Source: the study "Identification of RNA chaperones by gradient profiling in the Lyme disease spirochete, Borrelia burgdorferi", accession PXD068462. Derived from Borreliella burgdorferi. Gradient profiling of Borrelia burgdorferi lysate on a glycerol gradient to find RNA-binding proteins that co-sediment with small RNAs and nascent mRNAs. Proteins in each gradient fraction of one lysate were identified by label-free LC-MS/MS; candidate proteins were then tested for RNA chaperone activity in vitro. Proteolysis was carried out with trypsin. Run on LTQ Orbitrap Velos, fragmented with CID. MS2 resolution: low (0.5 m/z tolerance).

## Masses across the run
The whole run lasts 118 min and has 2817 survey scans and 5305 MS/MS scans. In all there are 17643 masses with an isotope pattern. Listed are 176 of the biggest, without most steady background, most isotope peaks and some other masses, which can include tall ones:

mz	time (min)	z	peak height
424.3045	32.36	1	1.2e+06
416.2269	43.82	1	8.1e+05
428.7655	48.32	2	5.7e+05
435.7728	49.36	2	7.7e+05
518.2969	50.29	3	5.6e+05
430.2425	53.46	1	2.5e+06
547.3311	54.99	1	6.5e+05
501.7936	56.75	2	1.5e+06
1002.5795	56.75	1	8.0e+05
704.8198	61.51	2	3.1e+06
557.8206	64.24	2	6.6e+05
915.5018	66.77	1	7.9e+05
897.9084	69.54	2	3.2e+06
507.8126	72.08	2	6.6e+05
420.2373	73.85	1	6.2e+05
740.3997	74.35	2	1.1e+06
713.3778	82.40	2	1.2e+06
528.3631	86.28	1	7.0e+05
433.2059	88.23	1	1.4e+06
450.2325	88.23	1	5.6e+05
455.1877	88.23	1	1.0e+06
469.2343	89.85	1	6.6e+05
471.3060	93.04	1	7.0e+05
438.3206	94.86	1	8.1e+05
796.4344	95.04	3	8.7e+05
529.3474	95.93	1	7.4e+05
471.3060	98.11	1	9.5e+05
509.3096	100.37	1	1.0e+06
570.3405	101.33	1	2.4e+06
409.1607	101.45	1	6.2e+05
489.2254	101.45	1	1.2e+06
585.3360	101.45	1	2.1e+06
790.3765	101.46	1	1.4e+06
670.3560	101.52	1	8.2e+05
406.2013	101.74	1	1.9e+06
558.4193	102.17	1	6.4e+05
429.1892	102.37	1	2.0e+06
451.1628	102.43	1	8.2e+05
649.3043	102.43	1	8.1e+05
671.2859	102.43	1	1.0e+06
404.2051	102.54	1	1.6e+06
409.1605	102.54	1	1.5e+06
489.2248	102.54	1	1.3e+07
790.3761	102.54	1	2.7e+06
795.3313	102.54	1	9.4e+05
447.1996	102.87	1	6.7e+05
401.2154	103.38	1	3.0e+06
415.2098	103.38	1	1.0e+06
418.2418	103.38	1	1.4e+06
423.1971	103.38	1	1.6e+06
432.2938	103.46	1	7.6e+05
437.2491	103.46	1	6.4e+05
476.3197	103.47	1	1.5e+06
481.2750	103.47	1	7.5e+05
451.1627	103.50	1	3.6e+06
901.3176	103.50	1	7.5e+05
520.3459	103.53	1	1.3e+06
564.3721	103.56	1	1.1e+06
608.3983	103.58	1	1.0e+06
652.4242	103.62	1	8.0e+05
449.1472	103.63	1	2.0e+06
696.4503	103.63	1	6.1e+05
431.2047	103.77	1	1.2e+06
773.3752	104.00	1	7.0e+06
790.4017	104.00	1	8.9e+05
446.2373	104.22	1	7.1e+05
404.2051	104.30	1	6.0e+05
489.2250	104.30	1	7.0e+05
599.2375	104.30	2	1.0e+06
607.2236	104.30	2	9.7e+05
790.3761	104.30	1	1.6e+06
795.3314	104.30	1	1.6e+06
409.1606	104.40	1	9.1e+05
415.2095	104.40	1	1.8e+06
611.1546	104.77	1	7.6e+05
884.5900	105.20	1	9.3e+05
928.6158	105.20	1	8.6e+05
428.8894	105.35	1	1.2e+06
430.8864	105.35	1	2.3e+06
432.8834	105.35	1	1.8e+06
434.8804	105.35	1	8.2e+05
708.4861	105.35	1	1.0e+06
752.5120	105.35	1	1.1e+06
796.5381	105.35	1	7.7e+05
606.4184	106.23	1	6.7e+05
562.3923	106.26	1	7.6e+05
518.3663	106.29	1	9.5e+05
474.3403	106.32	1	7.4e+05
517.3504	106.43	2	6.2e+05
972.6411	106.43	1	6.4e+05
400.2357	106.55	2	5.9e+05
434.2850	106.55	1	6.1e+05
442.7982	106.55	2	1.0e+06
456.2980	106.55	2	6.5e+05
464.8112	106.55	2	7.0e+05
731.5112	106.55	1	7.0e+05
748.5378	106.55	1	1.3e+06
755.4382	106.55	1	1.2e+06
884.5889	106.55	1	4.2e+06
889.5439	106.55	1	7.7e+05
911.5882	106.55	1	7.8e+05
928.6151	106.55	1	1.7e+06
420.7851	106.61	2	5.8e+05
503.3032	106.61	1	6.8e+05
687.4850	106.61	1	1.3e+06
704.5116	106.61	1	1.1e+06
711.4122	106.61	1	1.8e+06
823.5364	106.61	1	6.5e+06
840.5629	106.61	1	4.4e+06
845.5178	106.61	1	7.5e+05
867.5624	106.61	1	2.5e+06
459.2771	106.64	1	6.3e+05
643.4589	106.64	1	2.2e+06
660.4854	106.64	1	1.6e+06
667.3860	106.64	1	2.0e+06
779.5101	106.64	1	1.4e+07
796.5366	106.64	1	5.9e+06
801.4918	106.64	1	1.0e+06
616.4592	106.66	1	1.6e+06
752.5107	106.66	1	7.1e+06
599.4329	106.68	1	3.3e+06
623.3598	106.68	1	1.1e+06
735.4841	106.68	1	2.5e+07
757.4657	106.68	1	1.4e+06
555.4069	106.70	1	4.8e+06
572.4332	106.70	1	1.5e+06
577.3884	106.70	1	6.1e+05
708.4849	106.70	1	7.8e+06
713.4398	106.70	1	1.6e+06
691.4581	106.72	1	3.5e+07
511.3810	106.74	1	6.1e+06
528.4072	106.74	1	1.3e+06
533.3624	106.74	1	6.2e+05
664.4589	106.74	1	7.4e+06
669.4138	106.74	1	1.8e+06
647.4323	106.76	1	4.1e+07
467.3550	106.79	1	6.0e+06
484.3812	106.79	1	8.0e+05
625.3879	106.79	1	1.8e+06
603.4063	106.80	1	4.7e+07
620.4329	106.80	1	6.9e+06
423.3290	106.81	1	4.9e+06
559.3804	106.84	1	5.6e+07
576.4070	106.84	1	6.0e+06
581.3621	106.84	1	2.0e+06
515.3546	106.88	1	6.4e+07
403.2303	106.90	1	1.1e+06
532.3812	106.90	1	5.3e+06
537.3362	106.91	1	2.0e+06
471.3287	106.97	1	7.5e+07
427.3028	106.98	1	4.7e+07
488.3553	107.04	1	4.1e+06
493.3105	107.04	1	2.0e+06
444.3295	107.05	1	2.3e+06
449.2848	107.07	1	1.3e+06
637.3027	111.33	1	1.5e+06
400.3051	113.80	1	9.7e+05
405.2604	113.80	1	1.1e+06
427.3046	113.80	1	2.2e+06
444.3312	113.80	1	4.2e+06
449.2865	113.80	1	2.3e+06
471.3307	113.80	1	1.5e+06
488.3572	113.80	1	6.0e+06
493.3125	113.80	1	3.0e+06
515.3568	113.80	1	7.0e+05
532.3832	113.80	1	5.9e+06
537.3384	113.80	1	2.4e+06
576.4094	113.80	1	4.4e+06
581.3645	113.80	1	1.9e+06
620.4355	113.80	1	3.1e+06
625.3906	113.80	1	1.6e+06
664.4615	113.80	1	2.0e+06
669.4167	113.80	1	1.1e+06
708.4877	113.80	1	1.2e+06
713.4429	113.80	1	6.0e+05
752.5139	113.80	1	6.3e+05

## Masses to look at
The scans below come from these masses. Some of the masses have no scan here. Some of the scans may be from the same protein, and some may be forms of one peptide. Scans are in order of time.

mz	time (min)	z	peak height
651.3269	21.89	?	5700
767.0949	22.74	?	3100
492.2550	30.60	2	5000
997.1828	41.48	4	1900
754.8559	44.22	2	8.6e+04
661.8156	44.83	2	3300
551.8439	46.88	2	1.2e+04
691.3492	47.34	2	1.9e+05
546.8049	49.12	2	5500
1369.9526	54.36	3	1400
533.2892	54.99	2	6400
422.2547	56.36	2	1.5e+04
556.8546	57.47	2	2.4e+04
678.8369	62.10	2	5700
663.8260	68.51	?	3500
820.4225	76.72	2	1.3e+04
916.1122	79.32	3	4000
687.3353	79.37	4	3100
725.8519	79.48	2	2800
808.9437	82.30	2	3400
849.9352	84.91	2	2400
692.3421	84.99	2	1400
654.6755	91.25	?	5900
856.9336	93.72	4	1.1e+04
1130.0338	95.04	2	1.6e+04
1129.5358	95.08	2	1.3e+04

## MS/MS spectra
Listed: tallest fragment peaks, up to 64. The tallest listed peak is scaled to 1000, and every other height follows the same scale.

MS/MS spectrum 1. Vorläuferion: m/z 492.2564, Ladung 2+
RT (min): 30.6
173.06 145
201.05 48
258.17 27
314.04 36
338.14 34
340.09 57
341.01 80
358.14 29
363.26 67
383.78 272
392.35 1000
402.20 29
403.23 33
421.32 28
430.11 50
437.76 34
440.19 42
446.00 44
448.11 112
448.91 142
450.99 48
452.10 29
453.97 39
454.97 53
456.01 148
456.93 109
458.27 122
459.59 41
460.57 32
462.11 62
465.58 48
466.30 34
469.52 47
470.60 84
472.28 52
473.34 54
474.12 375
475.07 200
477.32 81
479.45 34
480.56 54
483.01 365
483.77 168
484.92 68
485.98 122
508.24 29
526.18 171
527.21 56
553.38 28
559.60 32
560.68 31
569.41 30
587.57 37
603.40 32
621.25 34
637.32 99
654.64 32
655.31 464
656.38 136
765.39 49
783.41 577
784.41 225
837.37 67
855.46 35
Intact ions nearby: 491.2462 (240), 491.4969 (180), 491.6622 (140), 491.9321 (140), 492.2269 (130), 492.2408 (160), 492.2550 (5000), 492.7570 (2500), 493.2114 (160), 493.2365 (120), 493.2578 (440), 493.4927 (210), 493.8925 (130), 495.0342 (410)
Peak annotations: 363.26 y3, 526.18 y4, 655.31 y5, 783.41 y6, 392.35 y6²⁺, 448.91 y7²⁺, 201.05 b2, 458.27 b4, 621.25 b5, 837.37 b7, 258.17 y2-H2O, 508.24 y4-H2O, 637.32 y5-H2O, 765.39 y6-H2O, 603.40 b5-H2O, 173.06 a2, 483.01 prec-H2O²⁺, 527.21 y4 iso1, 656.38 y5 iso1, 784.41 y6 iso1
Match: SLKEYSEK
P(correct): 98%
From: Chaperone protein DnaK (dnaK, P0C922)

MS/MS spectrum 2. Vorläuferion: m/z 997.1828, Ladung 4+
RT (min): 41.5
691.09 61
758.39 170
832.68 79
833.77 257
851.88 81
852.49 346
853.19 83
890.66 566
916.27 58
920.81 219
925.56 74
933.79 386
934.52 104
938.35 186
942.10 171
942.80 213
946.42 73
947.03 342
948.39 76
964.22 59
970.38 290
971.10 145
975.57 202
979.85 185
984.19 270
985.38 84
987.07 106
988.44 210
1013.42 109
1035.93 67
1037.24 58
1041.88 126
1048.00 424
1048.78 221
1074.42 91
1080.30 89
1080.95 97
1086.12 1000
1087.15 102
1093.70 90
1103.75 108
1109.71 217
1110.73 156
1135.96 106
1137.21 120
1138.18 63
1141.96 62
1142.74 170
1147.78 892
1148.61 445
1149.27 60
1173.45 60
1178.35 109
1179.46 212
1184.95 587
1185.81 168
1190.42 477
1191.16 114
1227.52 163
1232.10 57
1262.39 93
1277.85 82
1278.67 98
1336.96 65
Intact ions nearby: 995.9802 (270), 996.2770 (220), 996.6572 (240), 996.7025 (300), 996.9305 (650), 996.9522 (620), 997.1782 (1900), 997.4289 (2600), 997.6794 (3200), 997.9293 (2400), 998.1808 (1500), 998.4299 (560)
Peak annotations: 942.10 y16²⁺, 1035.93 y18²⁺, 691.09 y18³⁺, 1277.85 y23²⁺, 852.49 y23³⁺
Match: DSSQQNANSQQENGPQSNTSEEGKEADYEVVDEDKK with an M+1 precursor
P(correct): 40%
Also possible: DSSQQNANSQQEN(deam)GPQSNTSEEGKEADYEVVDEDKK (prob. 5%)
A deamidated peptide is hard to tell from a heavier isotope of the unmodified one.
From: Chaperone protein DnaK (dnaK, P0C922), if the peptide is right

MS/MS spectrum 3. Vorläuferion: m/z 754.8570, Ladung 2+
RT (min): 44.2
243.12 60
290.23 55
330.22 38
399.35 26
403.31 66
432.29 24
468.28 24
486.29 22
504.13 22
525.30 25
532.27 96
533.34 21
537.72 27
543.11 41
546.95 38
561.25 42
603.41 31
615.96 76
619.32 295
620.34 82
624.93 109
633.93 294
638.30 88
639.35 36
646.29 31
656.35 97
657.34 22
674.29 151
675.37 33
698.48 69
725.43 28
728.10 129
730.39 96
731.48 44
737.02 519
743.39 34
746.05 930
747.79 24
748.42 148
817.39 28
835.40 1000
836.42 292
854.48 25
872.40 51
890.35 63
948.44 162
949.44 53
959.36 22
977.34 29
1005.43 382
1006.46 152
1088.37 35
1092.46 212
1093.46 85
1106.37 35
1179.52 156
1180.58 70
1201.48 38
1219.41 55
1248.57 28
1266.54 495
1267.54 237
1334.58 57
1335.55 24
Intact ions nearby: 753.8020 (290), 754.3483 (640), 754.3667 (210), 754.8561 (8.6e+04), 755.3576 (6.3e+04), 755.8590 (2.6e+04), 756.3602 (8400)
Peak annotations: 290.23 y2, 403.31 y3, 532.27 y4, 619.32 y5, 748.42 y6, 835.40 y7, 948.44 y8, 1005.43 y9, 1092.46 y10, 1179.52 y11, 1266.54 y12, 633.93 y12²⁺, 698.48 y13²⁺, 243.12 b2, 330.22 b3, 504.13 b5, 561.25 b6, 674.29 b7, 890.35 b9, 977.34 b10, 1106.37 b11, 1219.41 b12, 1334.58 b13, 730.39 y6-H2O, 817.39 y7-H2O, 1248.57 y12-H2O, 624.93 y12-H2O²⁺, 486.29 b5-H2O, 656.35 b7-H2O, 743.39 b8-H2O, 872.40 b9-H2O, 959.36 b10-H2O, 1088.37 b11-H2O, 1201.48 b12-H2O, 646.29 a7, 746.05 prec-H2O²⁺, 620.34 y5 iso1, 657.34 b7-H2O iso1, 675.37 b7 iso1, 731.48 y6-H2O iso1, 836.42 y7 iso1, 1006.46 y9 iso1, 1093.46 y10 iso1, 1180.58 y11 iso1, 1267.54 y12 iso1, 1335.55 b13 iso1
Match: IESSSGLSESEIDR
P(correct): 99%
From: Chaperone protein DnaK (dnaK, P0C922)

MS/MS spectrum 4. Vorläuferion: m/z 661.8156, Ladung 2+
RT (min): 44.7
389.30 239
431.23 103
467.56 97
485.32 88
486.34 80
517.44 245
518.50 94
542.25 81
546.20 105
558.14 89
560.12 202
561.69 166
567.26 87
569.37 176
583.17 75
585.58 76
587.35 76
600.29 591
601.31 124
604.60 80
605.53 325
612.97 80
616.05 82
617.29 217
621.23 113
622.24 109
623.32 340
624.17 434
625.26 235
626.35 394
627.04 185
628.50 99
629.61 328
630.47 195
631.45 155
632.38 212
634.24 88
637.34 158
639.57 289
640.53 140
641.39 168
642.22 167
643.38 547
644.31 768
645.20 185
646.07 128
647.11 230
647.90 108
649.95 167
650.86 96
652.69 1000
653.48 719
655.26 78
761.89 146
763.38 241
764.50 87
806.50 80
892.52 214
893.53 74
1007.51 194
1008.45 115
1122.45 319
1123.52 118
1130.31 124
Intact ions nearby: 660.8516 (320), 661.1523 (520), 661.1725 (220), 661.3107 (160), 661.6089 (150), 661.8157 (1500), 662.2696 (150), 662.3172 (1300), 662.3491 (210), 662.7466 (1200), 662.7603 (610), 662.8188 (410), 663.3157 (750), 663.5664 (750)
Peak annotations: 389.30 y3, 517.44 y4, 763.38 y6, 892.52 y7, 1007.51 y8, 1122.45 y9, 605.53 y10²⁺, 431.23 b4, 560.12 b5, 806.50 b7, 542.25 b5-H2O, 641.39 b6-H2O, 652.69 prec-H2O²⁺, 518.50 y4 iso1, 764.50 y6 iso1, 893.53 y7 iso1, 1008.45 y8 iso1, 1123.52 y9 iso1
Match: ISDDEVM(ox)QTIR
P(correct): 95%
From: Basic membrane protein (BB_0108, O51135)

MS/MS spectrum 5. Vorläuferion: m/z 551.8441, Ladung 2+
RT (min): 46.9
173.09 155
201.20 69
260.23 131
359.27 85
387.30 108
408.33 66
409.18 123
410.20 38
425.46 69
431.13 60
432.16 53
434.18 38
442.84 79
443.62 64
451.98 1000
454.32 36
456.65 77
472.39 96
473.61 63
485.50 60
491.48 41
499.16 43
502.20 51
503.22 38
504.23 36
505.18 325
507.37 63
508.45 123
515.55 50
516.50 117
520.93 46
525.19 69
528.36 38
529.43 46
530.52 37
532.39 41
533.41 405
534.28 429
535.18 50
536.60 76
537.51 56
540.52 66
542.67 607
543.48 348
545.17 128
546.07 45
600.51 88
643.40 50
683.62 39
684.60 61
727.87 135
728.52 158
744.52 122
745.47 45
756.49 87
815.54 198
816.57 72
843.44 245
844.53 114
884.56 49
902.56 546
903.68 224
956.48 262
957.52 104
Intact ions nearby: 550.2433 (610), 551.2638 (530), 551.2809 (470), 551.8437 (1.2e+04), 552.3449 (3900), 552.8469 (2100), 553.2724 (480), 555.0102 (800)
Peak annotations: 359.27 y3, 472.39 y4, 600.51 y5, 728.52 y6, 815.54 y7, 408.33 y7²⁺, 902.56 y8, 451.98 y8²⁺, 508.45 y9²⁺, 201.20 b2, 503.22 b5, 744.52 b7, 843.44 b8, 956.48 b9, 454.32 y4-H2O, 884.56 y8-H2O, 173.09 a2, 260.23 y2 or a3, 542.67 prec-H2O²⁺, 745.47 b7 iso1, 816.57 y7 iso1, 844.53 b8 iso1, 903.68 y8 iso1, 957.52 b9 iso1
Match: SLSSQKLVLK
P(correct): 99%
From: Basic membrane protein (BB_0108, O51135)

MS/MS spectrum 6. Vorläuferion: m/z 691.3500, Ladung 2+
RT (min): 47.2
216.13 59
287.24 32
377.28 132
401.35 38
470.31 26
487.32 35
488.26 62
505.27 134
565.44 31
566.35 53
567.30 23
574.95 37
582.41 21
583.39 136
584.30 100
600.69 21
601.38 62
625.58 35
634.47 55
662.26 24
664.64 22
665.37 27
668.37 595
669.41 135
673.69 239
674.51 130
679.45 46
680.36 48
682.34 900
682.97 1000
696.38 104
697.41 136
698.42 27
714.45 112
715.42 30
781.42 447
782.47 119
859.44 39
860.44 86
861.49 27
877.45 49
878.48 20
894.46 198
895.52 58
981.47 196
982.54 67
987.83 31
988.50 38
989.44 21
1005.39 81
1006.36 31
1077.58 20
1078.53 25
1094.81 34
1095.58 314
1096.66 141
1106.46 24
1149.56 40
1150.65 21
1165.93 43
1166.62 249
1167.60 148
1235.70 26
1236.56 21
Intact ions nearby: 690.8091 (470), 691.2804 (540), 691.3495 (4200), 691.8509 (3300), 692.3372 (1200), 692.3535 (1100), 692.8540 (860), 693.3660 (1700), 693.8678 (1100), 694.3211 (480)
Peak annotations: 377.28 y3, 505.27 y4, 668.37 y5, 781.42 y6, 894.46 y7, 981.47 y8, 1095.58 y9, 1166.62 y10, 634.47 y11²⁺, 216.13 b2, 287.24 b3, 601.38 b6, 714.45 b7, 1005.39 b9, 1106.46 b10, 1235.70 b11, 487.32 y4-H2O, 1077.58 y9-H2O, 1149.56 y10-NH3, 470.31 b5-H2O, 583.39 b6-H2O, 696.38 b7-H2O, 697.41 b7-NH3, 859.44 b8-H2O, 860.44 b8-NH3, 988.50 b9-NH3, 682.34 prec-H2O²⁺, 669.41 y5 iso1, 698.42 b7-NH3 iso1, 715.42 b7 iso1, 782.47 y6 iso1, 861.49 b8-NH3 iso1, 895.52 y7 iso1, 982.54 y8 iso1, 989.44 b9-NH3 iso1, 1006.36 b9 iso1, 1096.66 y9 iso1, 1150.65 y10-NH3 iso1, 1167.60 y10 iso1, 1236.56 b11 iso1
Match: NTANSLIYQTEK
P(correct): 99%
From: Chaperone protein DnaK (dnaK, P0C922)

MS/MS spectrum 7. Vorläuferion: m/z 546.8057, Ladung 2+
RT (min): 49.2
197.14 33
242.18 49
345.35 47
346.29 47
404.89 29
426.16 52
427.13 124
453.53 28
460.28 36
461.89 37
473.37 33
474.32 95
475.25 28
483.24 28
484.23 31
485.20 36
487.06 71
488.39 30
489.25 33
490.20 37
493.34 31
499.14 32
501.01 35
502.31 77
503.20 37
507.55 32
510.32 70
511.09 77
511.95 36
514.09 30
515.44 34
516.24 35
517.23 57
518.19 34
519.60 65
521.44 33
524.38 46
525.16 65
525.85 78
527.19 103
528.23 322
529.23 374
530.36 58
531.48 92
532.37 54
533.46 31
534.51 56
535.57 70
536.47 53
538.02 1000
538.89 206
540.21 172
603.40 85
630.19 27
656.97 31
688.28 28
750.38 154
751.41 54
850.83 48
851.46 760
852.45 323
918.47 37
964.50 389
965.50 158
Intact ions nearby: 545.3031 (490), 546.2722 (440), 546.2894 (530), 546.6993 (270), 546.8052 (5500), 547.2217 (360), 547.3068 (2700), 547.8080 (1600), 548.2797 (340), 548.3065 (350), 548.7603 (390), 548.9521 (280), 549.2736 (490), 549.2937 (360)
Peak annotations: 345.35 y3, 474.32 y4, 603.40 y5, 750.38 y6, 851.46 y7, 964.50 y8, 242.18 b2, 918.47 b8, 473.37 b4-NH3, 538.02 prec-H2O²⁺, 475.25 y4 iso1, 751.41 y6 iso1, 852.45 y7 iso1, 965.50 y8 iso1
Match: KITFEEAVR
P(correct): 99%
From: Basic membrane protein (BB_0108, O51135)

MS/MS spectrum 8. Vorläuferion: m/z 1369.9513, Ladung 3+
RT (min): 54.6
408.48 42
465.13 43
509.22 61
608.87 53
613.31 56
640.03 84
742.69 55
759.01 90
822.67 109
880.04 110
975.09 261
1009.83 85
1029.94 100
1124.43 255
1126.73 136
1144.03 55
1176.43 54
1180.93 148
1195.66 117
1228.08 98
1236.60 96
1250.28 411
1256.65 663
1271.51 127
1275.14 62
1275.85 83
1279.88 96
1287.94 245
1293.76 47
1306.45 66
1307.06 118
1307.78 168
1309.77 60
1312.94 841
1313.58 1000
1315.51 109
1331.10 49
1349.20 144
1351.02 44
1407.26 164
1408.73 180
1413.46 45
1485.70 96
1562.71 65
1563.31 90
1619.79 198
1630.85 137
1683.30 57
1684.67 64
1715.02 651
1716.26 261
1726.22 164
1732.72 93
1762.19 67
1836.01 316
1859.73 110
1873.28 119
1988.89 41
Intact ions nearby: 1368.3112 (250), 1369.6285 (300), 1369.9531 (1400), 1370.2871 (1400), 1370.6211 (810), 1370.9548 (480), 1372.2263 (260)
Peak annotations: none
Match: not identified

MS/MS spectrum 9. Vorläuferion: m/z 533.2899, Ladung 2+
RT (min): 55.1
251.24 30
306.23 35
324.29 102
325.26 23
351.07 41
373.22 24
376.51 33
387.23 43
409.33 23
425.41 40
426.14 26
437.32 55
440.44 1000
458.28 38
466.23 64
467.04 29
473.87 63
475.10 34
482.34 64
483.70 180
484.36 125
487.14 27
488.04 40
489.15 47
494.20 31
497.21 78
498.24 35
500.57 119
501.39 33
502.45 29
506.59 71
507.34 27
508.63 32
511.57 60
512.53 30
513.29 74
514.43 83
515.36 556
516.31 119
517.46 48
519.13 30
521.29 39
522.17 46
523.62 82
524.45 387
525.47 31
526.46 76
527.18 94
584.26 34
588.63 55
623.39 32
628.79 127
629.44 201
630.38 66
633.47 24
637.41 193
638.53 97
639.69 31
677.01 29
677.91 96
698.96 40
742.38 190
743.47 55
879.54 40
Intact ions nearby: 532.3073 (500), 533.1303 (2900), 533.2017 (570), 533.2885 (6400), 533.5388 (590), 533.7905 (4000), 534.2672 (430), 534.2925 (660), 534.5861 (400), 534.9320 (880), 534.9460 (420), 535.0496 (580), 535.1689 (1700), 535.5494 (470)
Peak annotations: 482.34 y4, 629.44 y5, 742.38 y6, 879.54 y7, 440.44 y7²⁺, 483.70 y8²⁺, 324.29 b3, 437.32 b4, 584.26 b5, 306.23 b3-H2O, 524.45 prec-H2O²⁺, 630.38 y5 iso1, 743.47 y6 iso1
Match: VSHIFFSTK
P(correct): 99%
From: Basic membrane protein (BB_0108, O51135)

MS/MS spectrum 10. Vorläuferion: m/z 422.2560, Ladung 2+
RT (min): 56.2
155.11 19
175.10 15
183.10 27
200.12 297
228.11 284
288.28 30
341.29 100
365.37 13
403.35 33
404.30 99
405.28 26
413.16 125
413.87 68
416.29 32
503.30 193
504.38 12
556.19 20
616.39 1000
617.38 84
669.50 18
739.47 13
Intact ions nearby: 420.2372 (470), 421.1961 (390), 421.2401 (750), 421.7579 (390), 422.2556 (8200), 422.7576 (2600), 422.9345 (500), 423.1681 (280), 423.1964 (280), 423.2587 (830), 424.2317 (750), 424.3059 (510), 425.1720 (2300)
Peak annotations: 175.10 y1, 288.28 y2, 416.29 y3, 503.30 y4, 616.39 y5, 228.11 b2, 341.29 b3, 669.50 b6, 200.12 a2, 413.16 prec-H2O²⁺, 504.38 y4 iso1, 617.38 y5 iso1
Match: NILSQIR
P(correct): 99%
From: Basic membrane protein (BB_0108, O51135)

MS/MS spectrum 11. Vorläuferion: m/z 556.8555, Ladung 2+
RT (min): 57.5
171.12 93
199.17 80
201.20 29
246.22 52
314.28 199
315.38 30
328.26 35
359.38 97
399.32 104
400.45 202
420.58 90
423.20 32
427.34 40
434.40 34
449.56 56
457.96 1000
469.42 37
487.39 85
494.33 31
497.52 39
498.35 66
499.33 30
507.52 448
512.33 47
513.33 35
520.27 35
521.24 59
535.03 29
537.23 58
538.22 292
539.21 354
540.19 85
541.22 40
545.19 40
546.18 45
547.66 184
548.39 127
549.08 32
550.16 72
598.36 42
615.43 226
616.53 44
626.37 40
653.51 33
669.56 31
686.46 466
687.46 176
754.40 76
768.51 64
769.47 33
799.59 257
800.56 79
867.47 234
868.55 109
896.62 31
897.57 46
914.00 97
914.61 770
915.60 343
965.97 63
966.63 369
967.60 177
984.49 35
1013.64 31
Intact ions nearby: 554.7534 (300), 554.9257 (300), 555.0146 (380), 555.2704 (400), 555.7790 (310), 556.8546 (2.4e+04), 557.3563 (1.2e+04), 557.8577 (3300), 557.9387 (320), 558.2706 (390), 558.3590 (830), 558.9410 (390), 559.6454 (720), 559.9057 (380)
Peak annotations: 246.22 y2, 359.38 y3, 487.39 y4, 615.43 y5, 686.46 y6, 799.59 y7, 400.45 y7²⁺, 914.61 y8, 457.96 y8²⁺, 1013.64 y9, 507.52 y9²⁺, 199.17 b2, 314.28 b3, 427.34 b4, 498.35 b5, 626.37 b6, 754.40 b7, 867.47 b8, 966.63 b9, 469.42 y4-H2O, 669.56 y6-NH3, 896.62 y8-H2O, 897.57 y8-NH3, 171.12 a2, 399.32 a4, 547.66 prec-H2O²⁺, 499.33 b5 iso1, 616.53 y5 iso1, 687.46 y6 iso1, 800.56 y7 iso1, 868.55 b8 iso1, 915.60 y8 iso1, 967.60 b9 iso1
Match: VVDLAQKLVK
P(correct): 99%
From: Glyceraldehyde-3-phosphate dehydrogenase (gap, P46795)

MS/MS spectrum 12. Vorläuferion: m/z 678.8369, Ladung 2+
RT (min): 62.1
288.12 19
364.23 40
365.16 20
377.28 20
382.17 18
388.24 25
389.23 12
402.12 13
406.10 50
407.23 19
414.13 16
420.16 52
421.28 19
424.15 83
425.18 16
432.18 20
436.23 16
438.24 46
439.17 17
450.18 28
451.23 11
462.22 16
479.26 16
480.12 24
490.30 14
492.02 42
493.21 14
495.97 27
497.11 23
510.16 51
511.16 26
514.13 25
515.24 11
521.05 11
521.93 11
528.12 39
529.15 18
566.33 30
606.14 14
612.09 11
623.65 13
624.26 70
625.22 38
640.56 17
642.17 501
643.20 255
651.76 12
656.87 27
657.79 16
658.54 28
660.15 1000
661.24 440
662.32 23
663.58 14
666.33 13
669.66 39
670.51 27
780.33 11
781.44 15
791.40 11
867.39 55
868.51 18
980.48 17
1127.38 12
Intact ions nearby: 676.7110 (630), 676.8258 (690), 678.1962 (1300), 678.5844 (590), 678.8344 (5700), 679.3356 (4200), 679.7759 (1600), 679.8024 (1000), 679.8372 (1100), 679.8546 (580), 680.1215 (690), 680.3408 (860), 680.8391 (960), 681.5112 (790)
Peak annotations: 566.33 y6, 867.39 y9, 660.15 b6-H2O, 661.24 b6-H2O iso1, 868.51 y9 iso1
Match: NDFISTLSSASSK
P(correct): 95%
From: Uncharacterized protein (BB_0238, O51254)

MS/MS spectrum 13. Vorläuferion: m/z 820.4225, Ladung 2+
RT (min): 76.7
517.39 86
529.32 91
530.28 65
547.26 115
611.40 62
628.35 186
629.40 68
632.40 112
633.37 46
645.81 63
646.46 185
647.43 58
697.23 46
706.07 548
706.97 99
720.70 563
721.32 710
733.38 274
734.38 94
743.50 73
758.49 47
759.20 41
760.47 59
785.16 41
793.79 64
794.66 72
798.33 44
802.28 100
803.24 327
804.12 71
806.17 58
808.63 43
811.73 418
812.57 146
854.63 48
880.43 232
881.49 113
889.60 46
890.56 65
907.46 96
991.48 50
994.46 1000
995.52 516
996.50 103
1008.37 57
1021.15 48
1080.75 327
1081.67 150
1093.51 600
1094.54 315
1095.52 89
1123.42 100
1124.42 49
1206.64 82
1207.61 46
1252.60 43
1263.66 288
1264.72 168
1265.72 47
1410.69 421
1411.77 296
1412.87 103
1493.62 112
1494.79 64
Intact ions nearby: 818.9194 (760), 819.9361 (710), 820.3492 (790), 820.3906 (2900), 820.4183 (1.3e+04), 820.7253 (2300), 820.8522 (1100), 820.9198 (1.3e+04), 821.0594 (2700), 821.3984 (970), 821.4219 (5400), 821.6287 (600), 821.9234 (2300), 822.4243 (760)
Peak annotations: 517.39 y4, 632.40 y5, 733.38 y6, 880.43 y7, 994.46 y8, 1093.51 y9, 1206.64 y10, 1263.66 y11, 1410.69 y12, 706.07 y12²⁺, 547.26 b5, 646.46 b6, 760.47 b7, 907.46 b8, 1008.37 b9, 1123.42 b10, 1252.60 b11, 1493.62 b13, 529.32 b5-H2O, 628.35 b6-H2O, 743.50 b7-NH3, 890.56 b8-NH3, 991.48 b9-NH3, 811.73 prec-H2O²⁺, 633.37 y5 iso1, 647.43 b6 iso1, 734.38 y6 iso1, 881.49 y7 iso1, 995.52 y8 iso1, 1094.54 y9 iso1, 1124.42 b10 iso1, 1207.61 y10 iso1, 1264.72 y11 iso1, 1411.77 y12 iso1, 1494.79 b13 iso1
Match: TQFGLVNFTDEQIK
P(correct): 99%
From: Basic membrane protein (BB_0108, O51135)

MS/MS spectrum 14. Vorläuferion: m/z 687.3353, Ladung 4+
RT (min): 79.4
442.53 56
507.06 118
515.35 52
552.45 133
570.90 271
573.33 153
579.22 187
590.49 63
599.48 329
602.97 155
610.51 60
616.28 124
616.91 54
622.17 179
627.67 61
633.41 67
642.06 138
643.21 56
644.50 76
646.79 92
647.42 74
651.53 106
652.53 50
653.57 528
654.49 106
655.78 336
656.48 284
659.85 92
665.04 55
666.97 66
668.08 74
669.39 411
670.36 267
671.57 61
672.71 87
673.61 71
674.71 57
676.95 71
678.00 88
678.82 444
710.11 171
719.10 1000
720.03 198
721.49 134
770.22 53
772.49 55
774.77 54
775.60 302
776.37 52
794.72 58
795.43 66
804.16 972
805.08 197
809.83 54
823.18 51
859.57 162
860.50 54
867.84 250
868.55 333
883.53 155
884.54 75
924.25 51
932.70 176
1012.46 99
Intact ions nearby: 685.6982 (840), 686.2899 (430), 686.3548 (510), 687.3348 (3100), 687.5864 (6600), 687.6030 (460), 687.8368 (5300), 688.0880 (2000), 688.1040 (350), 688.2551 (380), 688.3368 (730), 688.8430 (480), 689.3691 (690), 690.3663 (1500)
Peak annotations: 633.41 y5, 552.45 y9²⁺, 602.97 y10²⁺, 653.57 y11²⁺, 719.10 y12²⁺, 775.60 y13²⁺, 804.16 y14²⁺, 867.84 y15²⁺, 579.22 y15³⁺, 932.70 y16²⁺, 622.17 y16³⁺, 659.85 y17³⁺, 678.82 y18³⁺, 883.53 b8, 1012.46 b9, 507.06 b9²⁺, 570.90 b10²⁺, 599.48 b11²⁺, 655.78 b12²⁺, 721.49 b13²⁺, 646.79 b12-H2O²⁺, 616.28 y5-NH3 or y16-H2O³⁺, 884.54 b8 iso1
Match: VLHESFGIEQGLMTTVHAYTNDQR
P(correct): 99%
From: Glyceraldehyde-3-phosphate dehydrogenase (gap, P46795)

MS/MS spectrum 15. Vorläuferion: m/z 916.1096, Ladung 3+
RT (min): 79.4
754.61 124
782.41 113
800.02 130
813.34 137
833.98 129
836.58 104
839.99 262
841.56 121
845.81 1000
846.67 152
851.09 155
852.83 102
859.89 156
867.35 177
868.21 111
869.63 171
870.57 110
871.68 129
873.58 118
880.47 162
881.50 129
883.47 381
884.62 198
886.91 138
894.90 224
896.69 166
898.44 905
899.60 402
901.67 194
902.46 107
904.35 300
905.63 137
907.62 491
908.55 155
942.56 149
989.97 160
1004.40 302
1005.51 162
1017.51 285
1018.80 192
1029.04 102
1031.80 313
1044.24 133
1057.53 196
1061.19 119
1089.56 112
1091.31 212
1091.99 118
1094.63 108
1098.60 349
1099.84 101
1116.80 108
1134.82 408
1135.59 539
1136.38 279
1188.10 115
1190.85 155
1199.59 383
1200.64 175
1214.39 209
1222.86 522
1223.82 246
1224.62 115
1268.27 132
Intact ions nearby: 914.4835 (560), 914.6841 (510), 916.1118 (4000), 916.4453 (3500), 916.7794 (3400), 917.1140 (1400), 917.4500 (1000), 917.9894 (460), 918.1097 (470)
Peak annotations: 867.35 y7, 1004.40 y8, 1017.51 y18²⁺, 1091.31 y19²⁺, 1134.82 y20²⁺, 845.81 y22³⁺, 883.47 b8, 1057.53 b19²⁺, 1222.86 b22²⁺, 884.62 b8 iso1, 1005.51 y8 iso1
Match: VLHESFGIEQGLMTTVHAYTNDQR
P(correct): 90%
From: Glyceraldehyde-3-phosphate dehydrogenase (gap, P46795)

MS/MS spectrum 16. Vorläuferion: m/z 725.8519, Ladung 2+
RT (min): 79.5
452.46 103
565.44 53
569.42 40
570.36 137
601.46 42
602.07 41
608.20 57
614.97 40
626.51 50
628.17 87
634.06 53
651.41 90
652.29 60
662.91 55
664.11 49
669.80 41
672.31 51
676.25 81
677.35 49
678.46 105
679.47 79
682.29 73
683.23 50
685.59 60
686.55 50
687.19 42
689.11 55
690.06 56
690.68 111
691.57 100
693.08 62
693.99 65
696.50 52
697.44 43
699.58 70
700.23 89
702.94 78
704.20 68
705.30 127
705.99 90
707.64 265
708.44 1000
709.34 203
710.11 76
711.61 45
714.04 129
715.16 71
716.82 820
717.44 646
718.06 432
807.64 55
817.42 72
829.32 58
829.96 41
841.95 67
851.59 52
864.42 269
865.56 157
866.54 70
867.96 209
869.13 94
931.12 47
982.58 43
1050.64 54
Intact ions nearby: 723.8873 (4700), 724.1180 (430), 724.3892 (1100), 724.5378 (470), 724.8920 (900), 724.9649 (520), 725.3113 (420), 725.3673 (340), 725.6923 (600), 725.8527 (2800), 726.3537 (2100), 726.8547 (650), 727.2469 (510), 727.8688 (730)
Peak annotations: 452.46 y4, 565.44 y5, 678.46 y6, 864.42 y8, 1050.64 y9, 569.42 b5-H2O, 570.36 b5-NH3, 982.58 b9-NH3, 716.82 prec-H2O²⁺, 865.56 y8 iso1
Match: QGTNWGELLSSMK
P(correct): 80%
From: Basic membrane protein (BB_0108, O51135), if the peptide is right

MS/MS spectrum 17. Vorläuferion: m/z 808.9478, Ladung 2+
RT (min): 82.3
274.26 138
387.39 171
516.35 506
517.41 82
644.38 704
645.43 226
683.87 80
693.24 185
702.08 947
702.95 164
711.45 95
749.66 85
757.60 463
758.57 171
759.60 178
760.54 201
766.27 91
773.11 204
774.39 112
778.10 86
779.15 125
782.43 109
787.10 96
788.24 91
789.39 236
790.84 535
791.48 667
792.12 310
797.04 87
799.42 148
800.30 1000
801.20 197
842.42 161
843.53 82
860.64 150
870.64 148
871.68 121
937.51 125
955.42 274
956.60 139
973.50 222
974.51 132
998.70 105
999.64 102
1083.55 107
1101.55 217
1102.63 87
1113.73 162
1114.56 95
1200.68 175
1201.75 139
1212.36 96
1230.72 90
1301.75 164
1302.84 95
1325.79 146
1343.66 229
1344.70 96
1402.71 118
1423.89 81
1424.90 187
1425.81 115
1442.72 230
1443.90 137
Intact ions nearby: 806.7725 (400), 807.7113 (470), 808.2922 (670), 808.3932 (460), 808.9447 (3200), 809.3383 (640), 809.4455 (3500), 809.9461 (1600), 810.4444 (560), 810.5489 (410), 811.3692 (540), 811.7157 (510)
Peak annotations: 274.26 y2, 387.39 y3, 516.35 y4, 644.38 y5, 757.60 y6, 870.64 y7, 998.70 y8, 1113.73 y9, 1200.68 y10, 1301.75 y11, 1402.71 y12, 702.08 y12²⁺, 973.50 b9, 1101.55 b10, 1230.72 b11, 1343.66 b12, 1442.72 b13, 842.42 b8-H2O, 1083.55 b10-H2O, 1325.79 b12-H2O, 800.30 prec-H2O²⁺, 517.41 y4 iso1, 645.43 y5 iso1, 843.53 b8-H2O iso1, 974.51 b9 iso1, 1102.63 b10 iso1, 1114.56 y9 iso1, 1201.75 y10 iso1, 1302.84 y11 iso1, 1344.70 b12 iso1, 1443.90 b13 iso1
Match: TITTSDQLLQELVR
P(correct): 99%
From: Flagellar hook protein FlgE (flgE, Q44767)

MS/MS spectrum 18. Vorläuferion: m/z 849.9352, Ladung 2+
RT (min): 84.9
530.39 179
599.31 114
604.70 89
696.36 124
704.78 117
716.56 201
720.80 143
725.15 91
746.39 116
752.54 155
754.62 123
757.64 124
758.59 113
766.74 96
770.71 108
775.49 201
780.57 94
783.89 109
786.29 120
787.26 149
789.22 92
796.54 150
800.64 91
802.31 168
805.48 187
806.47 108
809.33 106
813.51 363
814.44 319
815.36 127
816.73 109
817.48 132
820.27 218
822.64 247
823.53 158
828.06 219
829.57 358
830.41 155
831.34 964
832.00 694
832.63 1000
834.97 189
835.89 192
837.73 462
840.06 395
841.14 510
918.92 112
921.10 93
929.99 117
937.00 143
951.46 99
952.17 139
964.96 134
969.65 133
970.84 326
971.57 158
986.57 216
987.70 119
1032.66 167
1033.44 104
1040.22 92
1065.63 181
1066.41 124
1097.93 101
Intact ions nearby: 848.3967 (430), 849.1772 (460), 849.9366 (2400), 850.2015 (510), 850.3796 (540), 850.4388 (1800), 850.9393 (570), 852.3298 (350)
Peak annotations: 530.39 y4, 716.56 y6, 986.57 y9, 841.14 prec-H2O²⁺, 987.70 y9 iso1
Match: SLYDSFGNVSVLELR
P(correct): 45%
From: Flagellar hook protein FlgE (flgE, Q44767), if the peptide is right

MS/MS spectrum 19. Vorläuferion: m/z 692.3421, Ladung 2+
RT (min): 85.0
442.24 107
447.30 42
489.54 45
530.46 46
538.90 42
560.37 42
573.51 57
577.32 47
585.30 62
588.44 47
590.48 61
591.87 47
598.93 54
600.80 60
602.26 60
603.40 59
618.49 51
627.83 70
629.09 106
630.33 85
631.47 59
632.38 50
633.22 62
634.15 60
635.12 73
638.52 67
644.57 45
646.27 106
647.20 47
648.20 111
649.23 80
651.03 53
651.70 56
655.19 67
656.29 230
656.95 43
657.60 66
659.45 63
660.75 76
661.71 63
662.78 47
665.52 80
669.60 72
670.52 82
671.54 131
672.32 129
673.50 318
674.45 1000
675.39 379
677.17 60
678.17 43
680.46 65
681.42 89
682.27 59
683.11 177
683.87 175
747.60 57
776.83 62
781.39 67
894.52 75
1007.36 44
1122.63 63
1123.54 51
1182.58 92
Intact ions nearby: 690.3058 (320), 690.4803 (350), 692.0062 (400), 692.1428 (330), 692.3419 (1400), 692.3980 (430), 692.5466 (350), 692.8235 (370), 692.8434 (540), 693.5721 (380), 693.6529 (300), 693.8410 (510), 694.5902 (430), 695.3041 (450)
Peak annotations: 894.52 y8, 683.11 prec-H2O²⁺
Match: NFDLFDSVIADK
P(correct): 90%
From: Uncharacterized protein (BB_0238, O51254)

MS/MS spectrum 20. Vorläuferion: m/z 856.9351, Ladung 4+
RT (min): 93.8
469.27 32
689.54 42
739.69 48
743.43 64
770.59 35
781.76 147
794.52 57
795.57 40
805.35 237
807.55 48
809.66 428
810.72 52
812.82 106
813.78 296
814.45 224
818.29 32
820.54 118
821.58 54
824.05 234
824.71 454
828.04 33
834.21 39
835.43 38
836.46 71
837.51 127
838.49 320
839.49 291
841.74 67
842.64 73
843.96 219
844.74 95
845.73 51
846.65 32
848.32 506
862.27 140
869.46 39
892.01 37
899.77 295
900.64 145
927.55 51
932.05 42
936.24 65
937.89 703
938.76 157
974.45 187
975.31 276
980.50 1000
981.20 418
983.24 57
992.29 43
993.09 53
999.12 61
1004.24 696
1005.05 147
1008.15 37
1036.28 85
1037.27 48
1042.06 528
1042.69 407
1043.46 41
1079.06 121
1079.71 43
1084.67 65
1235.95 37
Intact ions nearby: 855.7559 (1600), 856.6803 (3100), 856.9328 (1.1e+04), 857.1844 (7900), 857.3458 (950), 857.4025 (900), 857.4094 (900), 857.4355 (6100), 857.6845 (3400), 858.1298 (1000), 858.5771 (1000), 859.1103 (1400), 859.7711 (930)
Peak annotations: 689.54 y7, 974.45 y10, 781.76 y21³⁺, 805.35 y22³⁺, 899.77 y25³⁺, 937.89 y26³⁺, 980.50 y27³⁺, 1004.24 y28³⁺, 1042.06 y29³⁺, 862.27 y16²⁺ or y24³⁺
Match: GDQNAQNLLGADFVKEVFNFNKGDISSPIASK with an M+1 precursor
P(correct): 85%
From: Basic membrane protein (BB_0108, O51135)

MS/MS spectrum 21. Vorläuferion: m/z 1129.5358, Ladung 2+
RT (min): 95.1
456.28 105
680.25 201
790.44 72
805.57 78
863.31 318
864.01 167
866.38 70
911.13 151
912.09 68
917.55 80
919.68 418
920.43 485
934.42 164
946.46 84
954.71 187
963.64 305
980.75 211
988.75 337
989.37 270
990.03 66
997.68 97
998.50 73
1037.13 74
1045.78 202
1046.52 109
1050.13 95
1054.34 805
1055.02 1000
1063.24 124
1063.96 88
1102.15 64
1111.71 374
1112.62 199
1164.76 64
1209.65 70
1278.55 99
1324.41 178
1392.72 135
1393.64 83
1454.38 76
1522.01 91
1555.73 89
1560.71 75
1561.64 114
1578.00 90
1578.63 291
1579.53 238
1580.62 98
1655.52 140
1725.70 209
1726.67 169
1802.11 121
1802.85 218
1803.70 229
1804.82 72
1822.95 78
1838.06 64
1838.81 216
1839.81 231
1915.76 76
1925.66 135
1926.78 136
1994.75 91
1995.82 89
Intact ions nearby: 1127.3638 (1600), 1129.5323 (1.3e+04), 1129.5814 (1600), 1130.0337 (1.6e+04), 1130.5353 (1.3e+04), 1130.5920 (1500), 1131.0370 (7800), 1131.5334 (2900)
Peak annotations: 680.25 y6, 866.38 y7, 1209.65 y10, 1324.41 y11, 1655.52 y14, 1802.85 y15, 1915.76 y16, 456.28 b4, 805.57 b7, 934.42 b8, 1278.55 b11, 1578.63 b13, 1725.70 b14, 1838.81 b15, 1560.71 b13-H2O, 1561.64 b13-NH3, 1994.75 b17-H2O, 1579.53 b13 iso1, 1726.67 b14 iso1, 1803.70 y15 iso1, 1839.81 b15 iso1
Match: QTLIFTTEDDNNWFLSSIN
P(correct): 99%
From: Uncharacterized protein (BB_0238, O51254)

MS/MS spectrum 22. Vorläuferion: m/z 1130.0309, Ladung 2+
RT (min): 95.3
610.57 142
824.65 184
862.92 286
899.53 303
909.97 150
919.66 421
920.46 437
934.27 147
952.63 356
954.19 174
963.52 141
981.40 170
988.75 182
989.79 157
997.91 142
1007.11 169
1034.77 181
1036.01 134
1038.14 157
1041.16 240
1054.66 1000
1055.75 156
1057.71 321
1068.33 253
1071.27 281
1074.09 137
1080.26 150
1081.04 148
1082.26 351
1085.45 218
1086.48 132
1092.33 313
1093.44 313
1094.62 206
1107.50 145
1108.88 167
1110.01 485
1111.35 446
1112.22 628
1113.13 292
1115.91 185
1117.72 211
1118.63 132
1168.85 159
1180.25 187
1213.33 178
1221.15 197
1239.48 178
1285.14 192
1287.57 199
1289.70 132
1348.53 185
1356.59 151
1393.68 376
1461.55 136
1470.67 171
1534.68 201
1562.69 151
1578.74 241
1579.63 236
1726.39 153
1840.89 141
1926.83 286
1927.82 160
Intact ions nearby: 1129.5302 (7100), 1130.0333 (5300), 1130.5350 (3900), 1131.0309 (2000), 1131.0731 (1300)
Peak annotations: 981.40 y8, 934.27 b8, 1393.68 b12, 1926.83 b16, 963.52 y8-H2O, 1562.69 b13-NH3, 1927.82 b16 iso1
Match: QTLIFTTEDDNN(deam)WFLSSIN
P(correct): 50%
From: Uncharacterized protein (BB_0238, O51254), if the peptide is right

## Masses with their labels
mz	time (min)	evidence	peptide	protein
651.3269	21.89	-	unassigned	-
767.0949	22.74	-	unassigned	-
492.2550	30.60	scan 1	SLKEYSEK	dnaK
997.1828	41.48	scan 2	DSSQQNANSQQENGPQSNTSEEGKEADYEVVDEDKK with an M+1 precursor (only a guess)	dnaK, if the peptide is right
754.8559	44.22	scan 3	IESSSGLSESEIDR	dnaK
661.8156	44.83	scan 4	ISDDEVM(ox)QTIR	Basic membrane protein (O51135)
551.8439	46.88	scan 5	SLSSQKLVLK	Basic membrane protein (O51135)
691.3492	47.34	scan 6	NTANSLIYQTEK	dnaK
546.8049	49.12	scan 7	KITFEEAVR	Basic membrane protein (O51135)
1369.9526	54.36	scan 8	unassigned	-
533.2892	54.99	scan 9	VSHIFFSTK	Basic membrane protein (O51135)
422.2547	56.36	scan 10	NILSQIR	Basic membrane protein (O51135)
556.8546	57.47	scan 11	VVDLAQKLVK	gap
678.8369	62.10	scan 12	NDFISTLSSASSK	Uncharacterized protein (O51254)
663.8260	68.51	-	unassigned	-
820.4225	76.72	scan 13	TQFGLVNFTDEQIK	Basic membrane protein (O51135)
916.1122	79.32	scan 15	VLHESFGIEQGLMTTVHAYTNDQR	gap
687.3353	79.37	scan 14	VLHESFGIEQGLMTTVHAYTNDQR	gap
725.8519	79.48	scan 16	QGTNWGELLSSMK (uncertain)	Basic membrane protein (O51135), if the peptide is right
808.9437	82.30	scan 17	TITTSDQLLQELVR	flgE
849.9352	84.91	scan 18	SLYDSFGNVSVLELR (only a guess)	flgE, if the peptide is right
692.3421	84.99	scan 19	NFDLFDSVIADK	Uncharacterized protein (O51254)
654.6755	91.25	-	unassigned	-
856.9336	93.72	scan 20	GDQNAQNLLGADFVKEVFNFNKGDISSPIASK with an M+1 precursor	Basic membrane protein (O51135)
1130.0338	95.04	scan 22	QTLIFTTEDDNN(deam)WFLSSIN (only a guess)	Uncharacterized protein (O51254), if the peptide is right
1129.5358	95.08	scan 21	QTLIFTTEDDNNWFLSSIN	Uncharacterized protein (O51254)

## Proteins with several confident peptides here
- Scans 1, 3 and 6: 3 peptides of Chaperone protein DnaK (dnaK, P0C922). These scans cover residues 496-509 and 532-551 of its 635 residues. Scan 2 may belong here too.
- Scans 4, 5, 7, 9, 10, 13 and 20: 7 peptides of Basic membrane protein (BB_0108, O51135). These scans cover residues 84-108, 128-137, 173-181, 194-200, 203-211 and 232-263 of its 336 residues. Scan 16 may belong here too.
- Scans 11, 14 and 15: 2 peptides of Glyceraldehyde-3-phosphate dehydrogenase (gap, P46795). These scans cover residues 164-187 and 326-335 of its 335 residues.
- Scans 12, 19 and 21: 3 peptides of Uncharacterized protein (BB_0238, O51254). These scans cover residues 152-163, 174-186 and 238-256 of its 256 residues. Scan 22 may belong here too.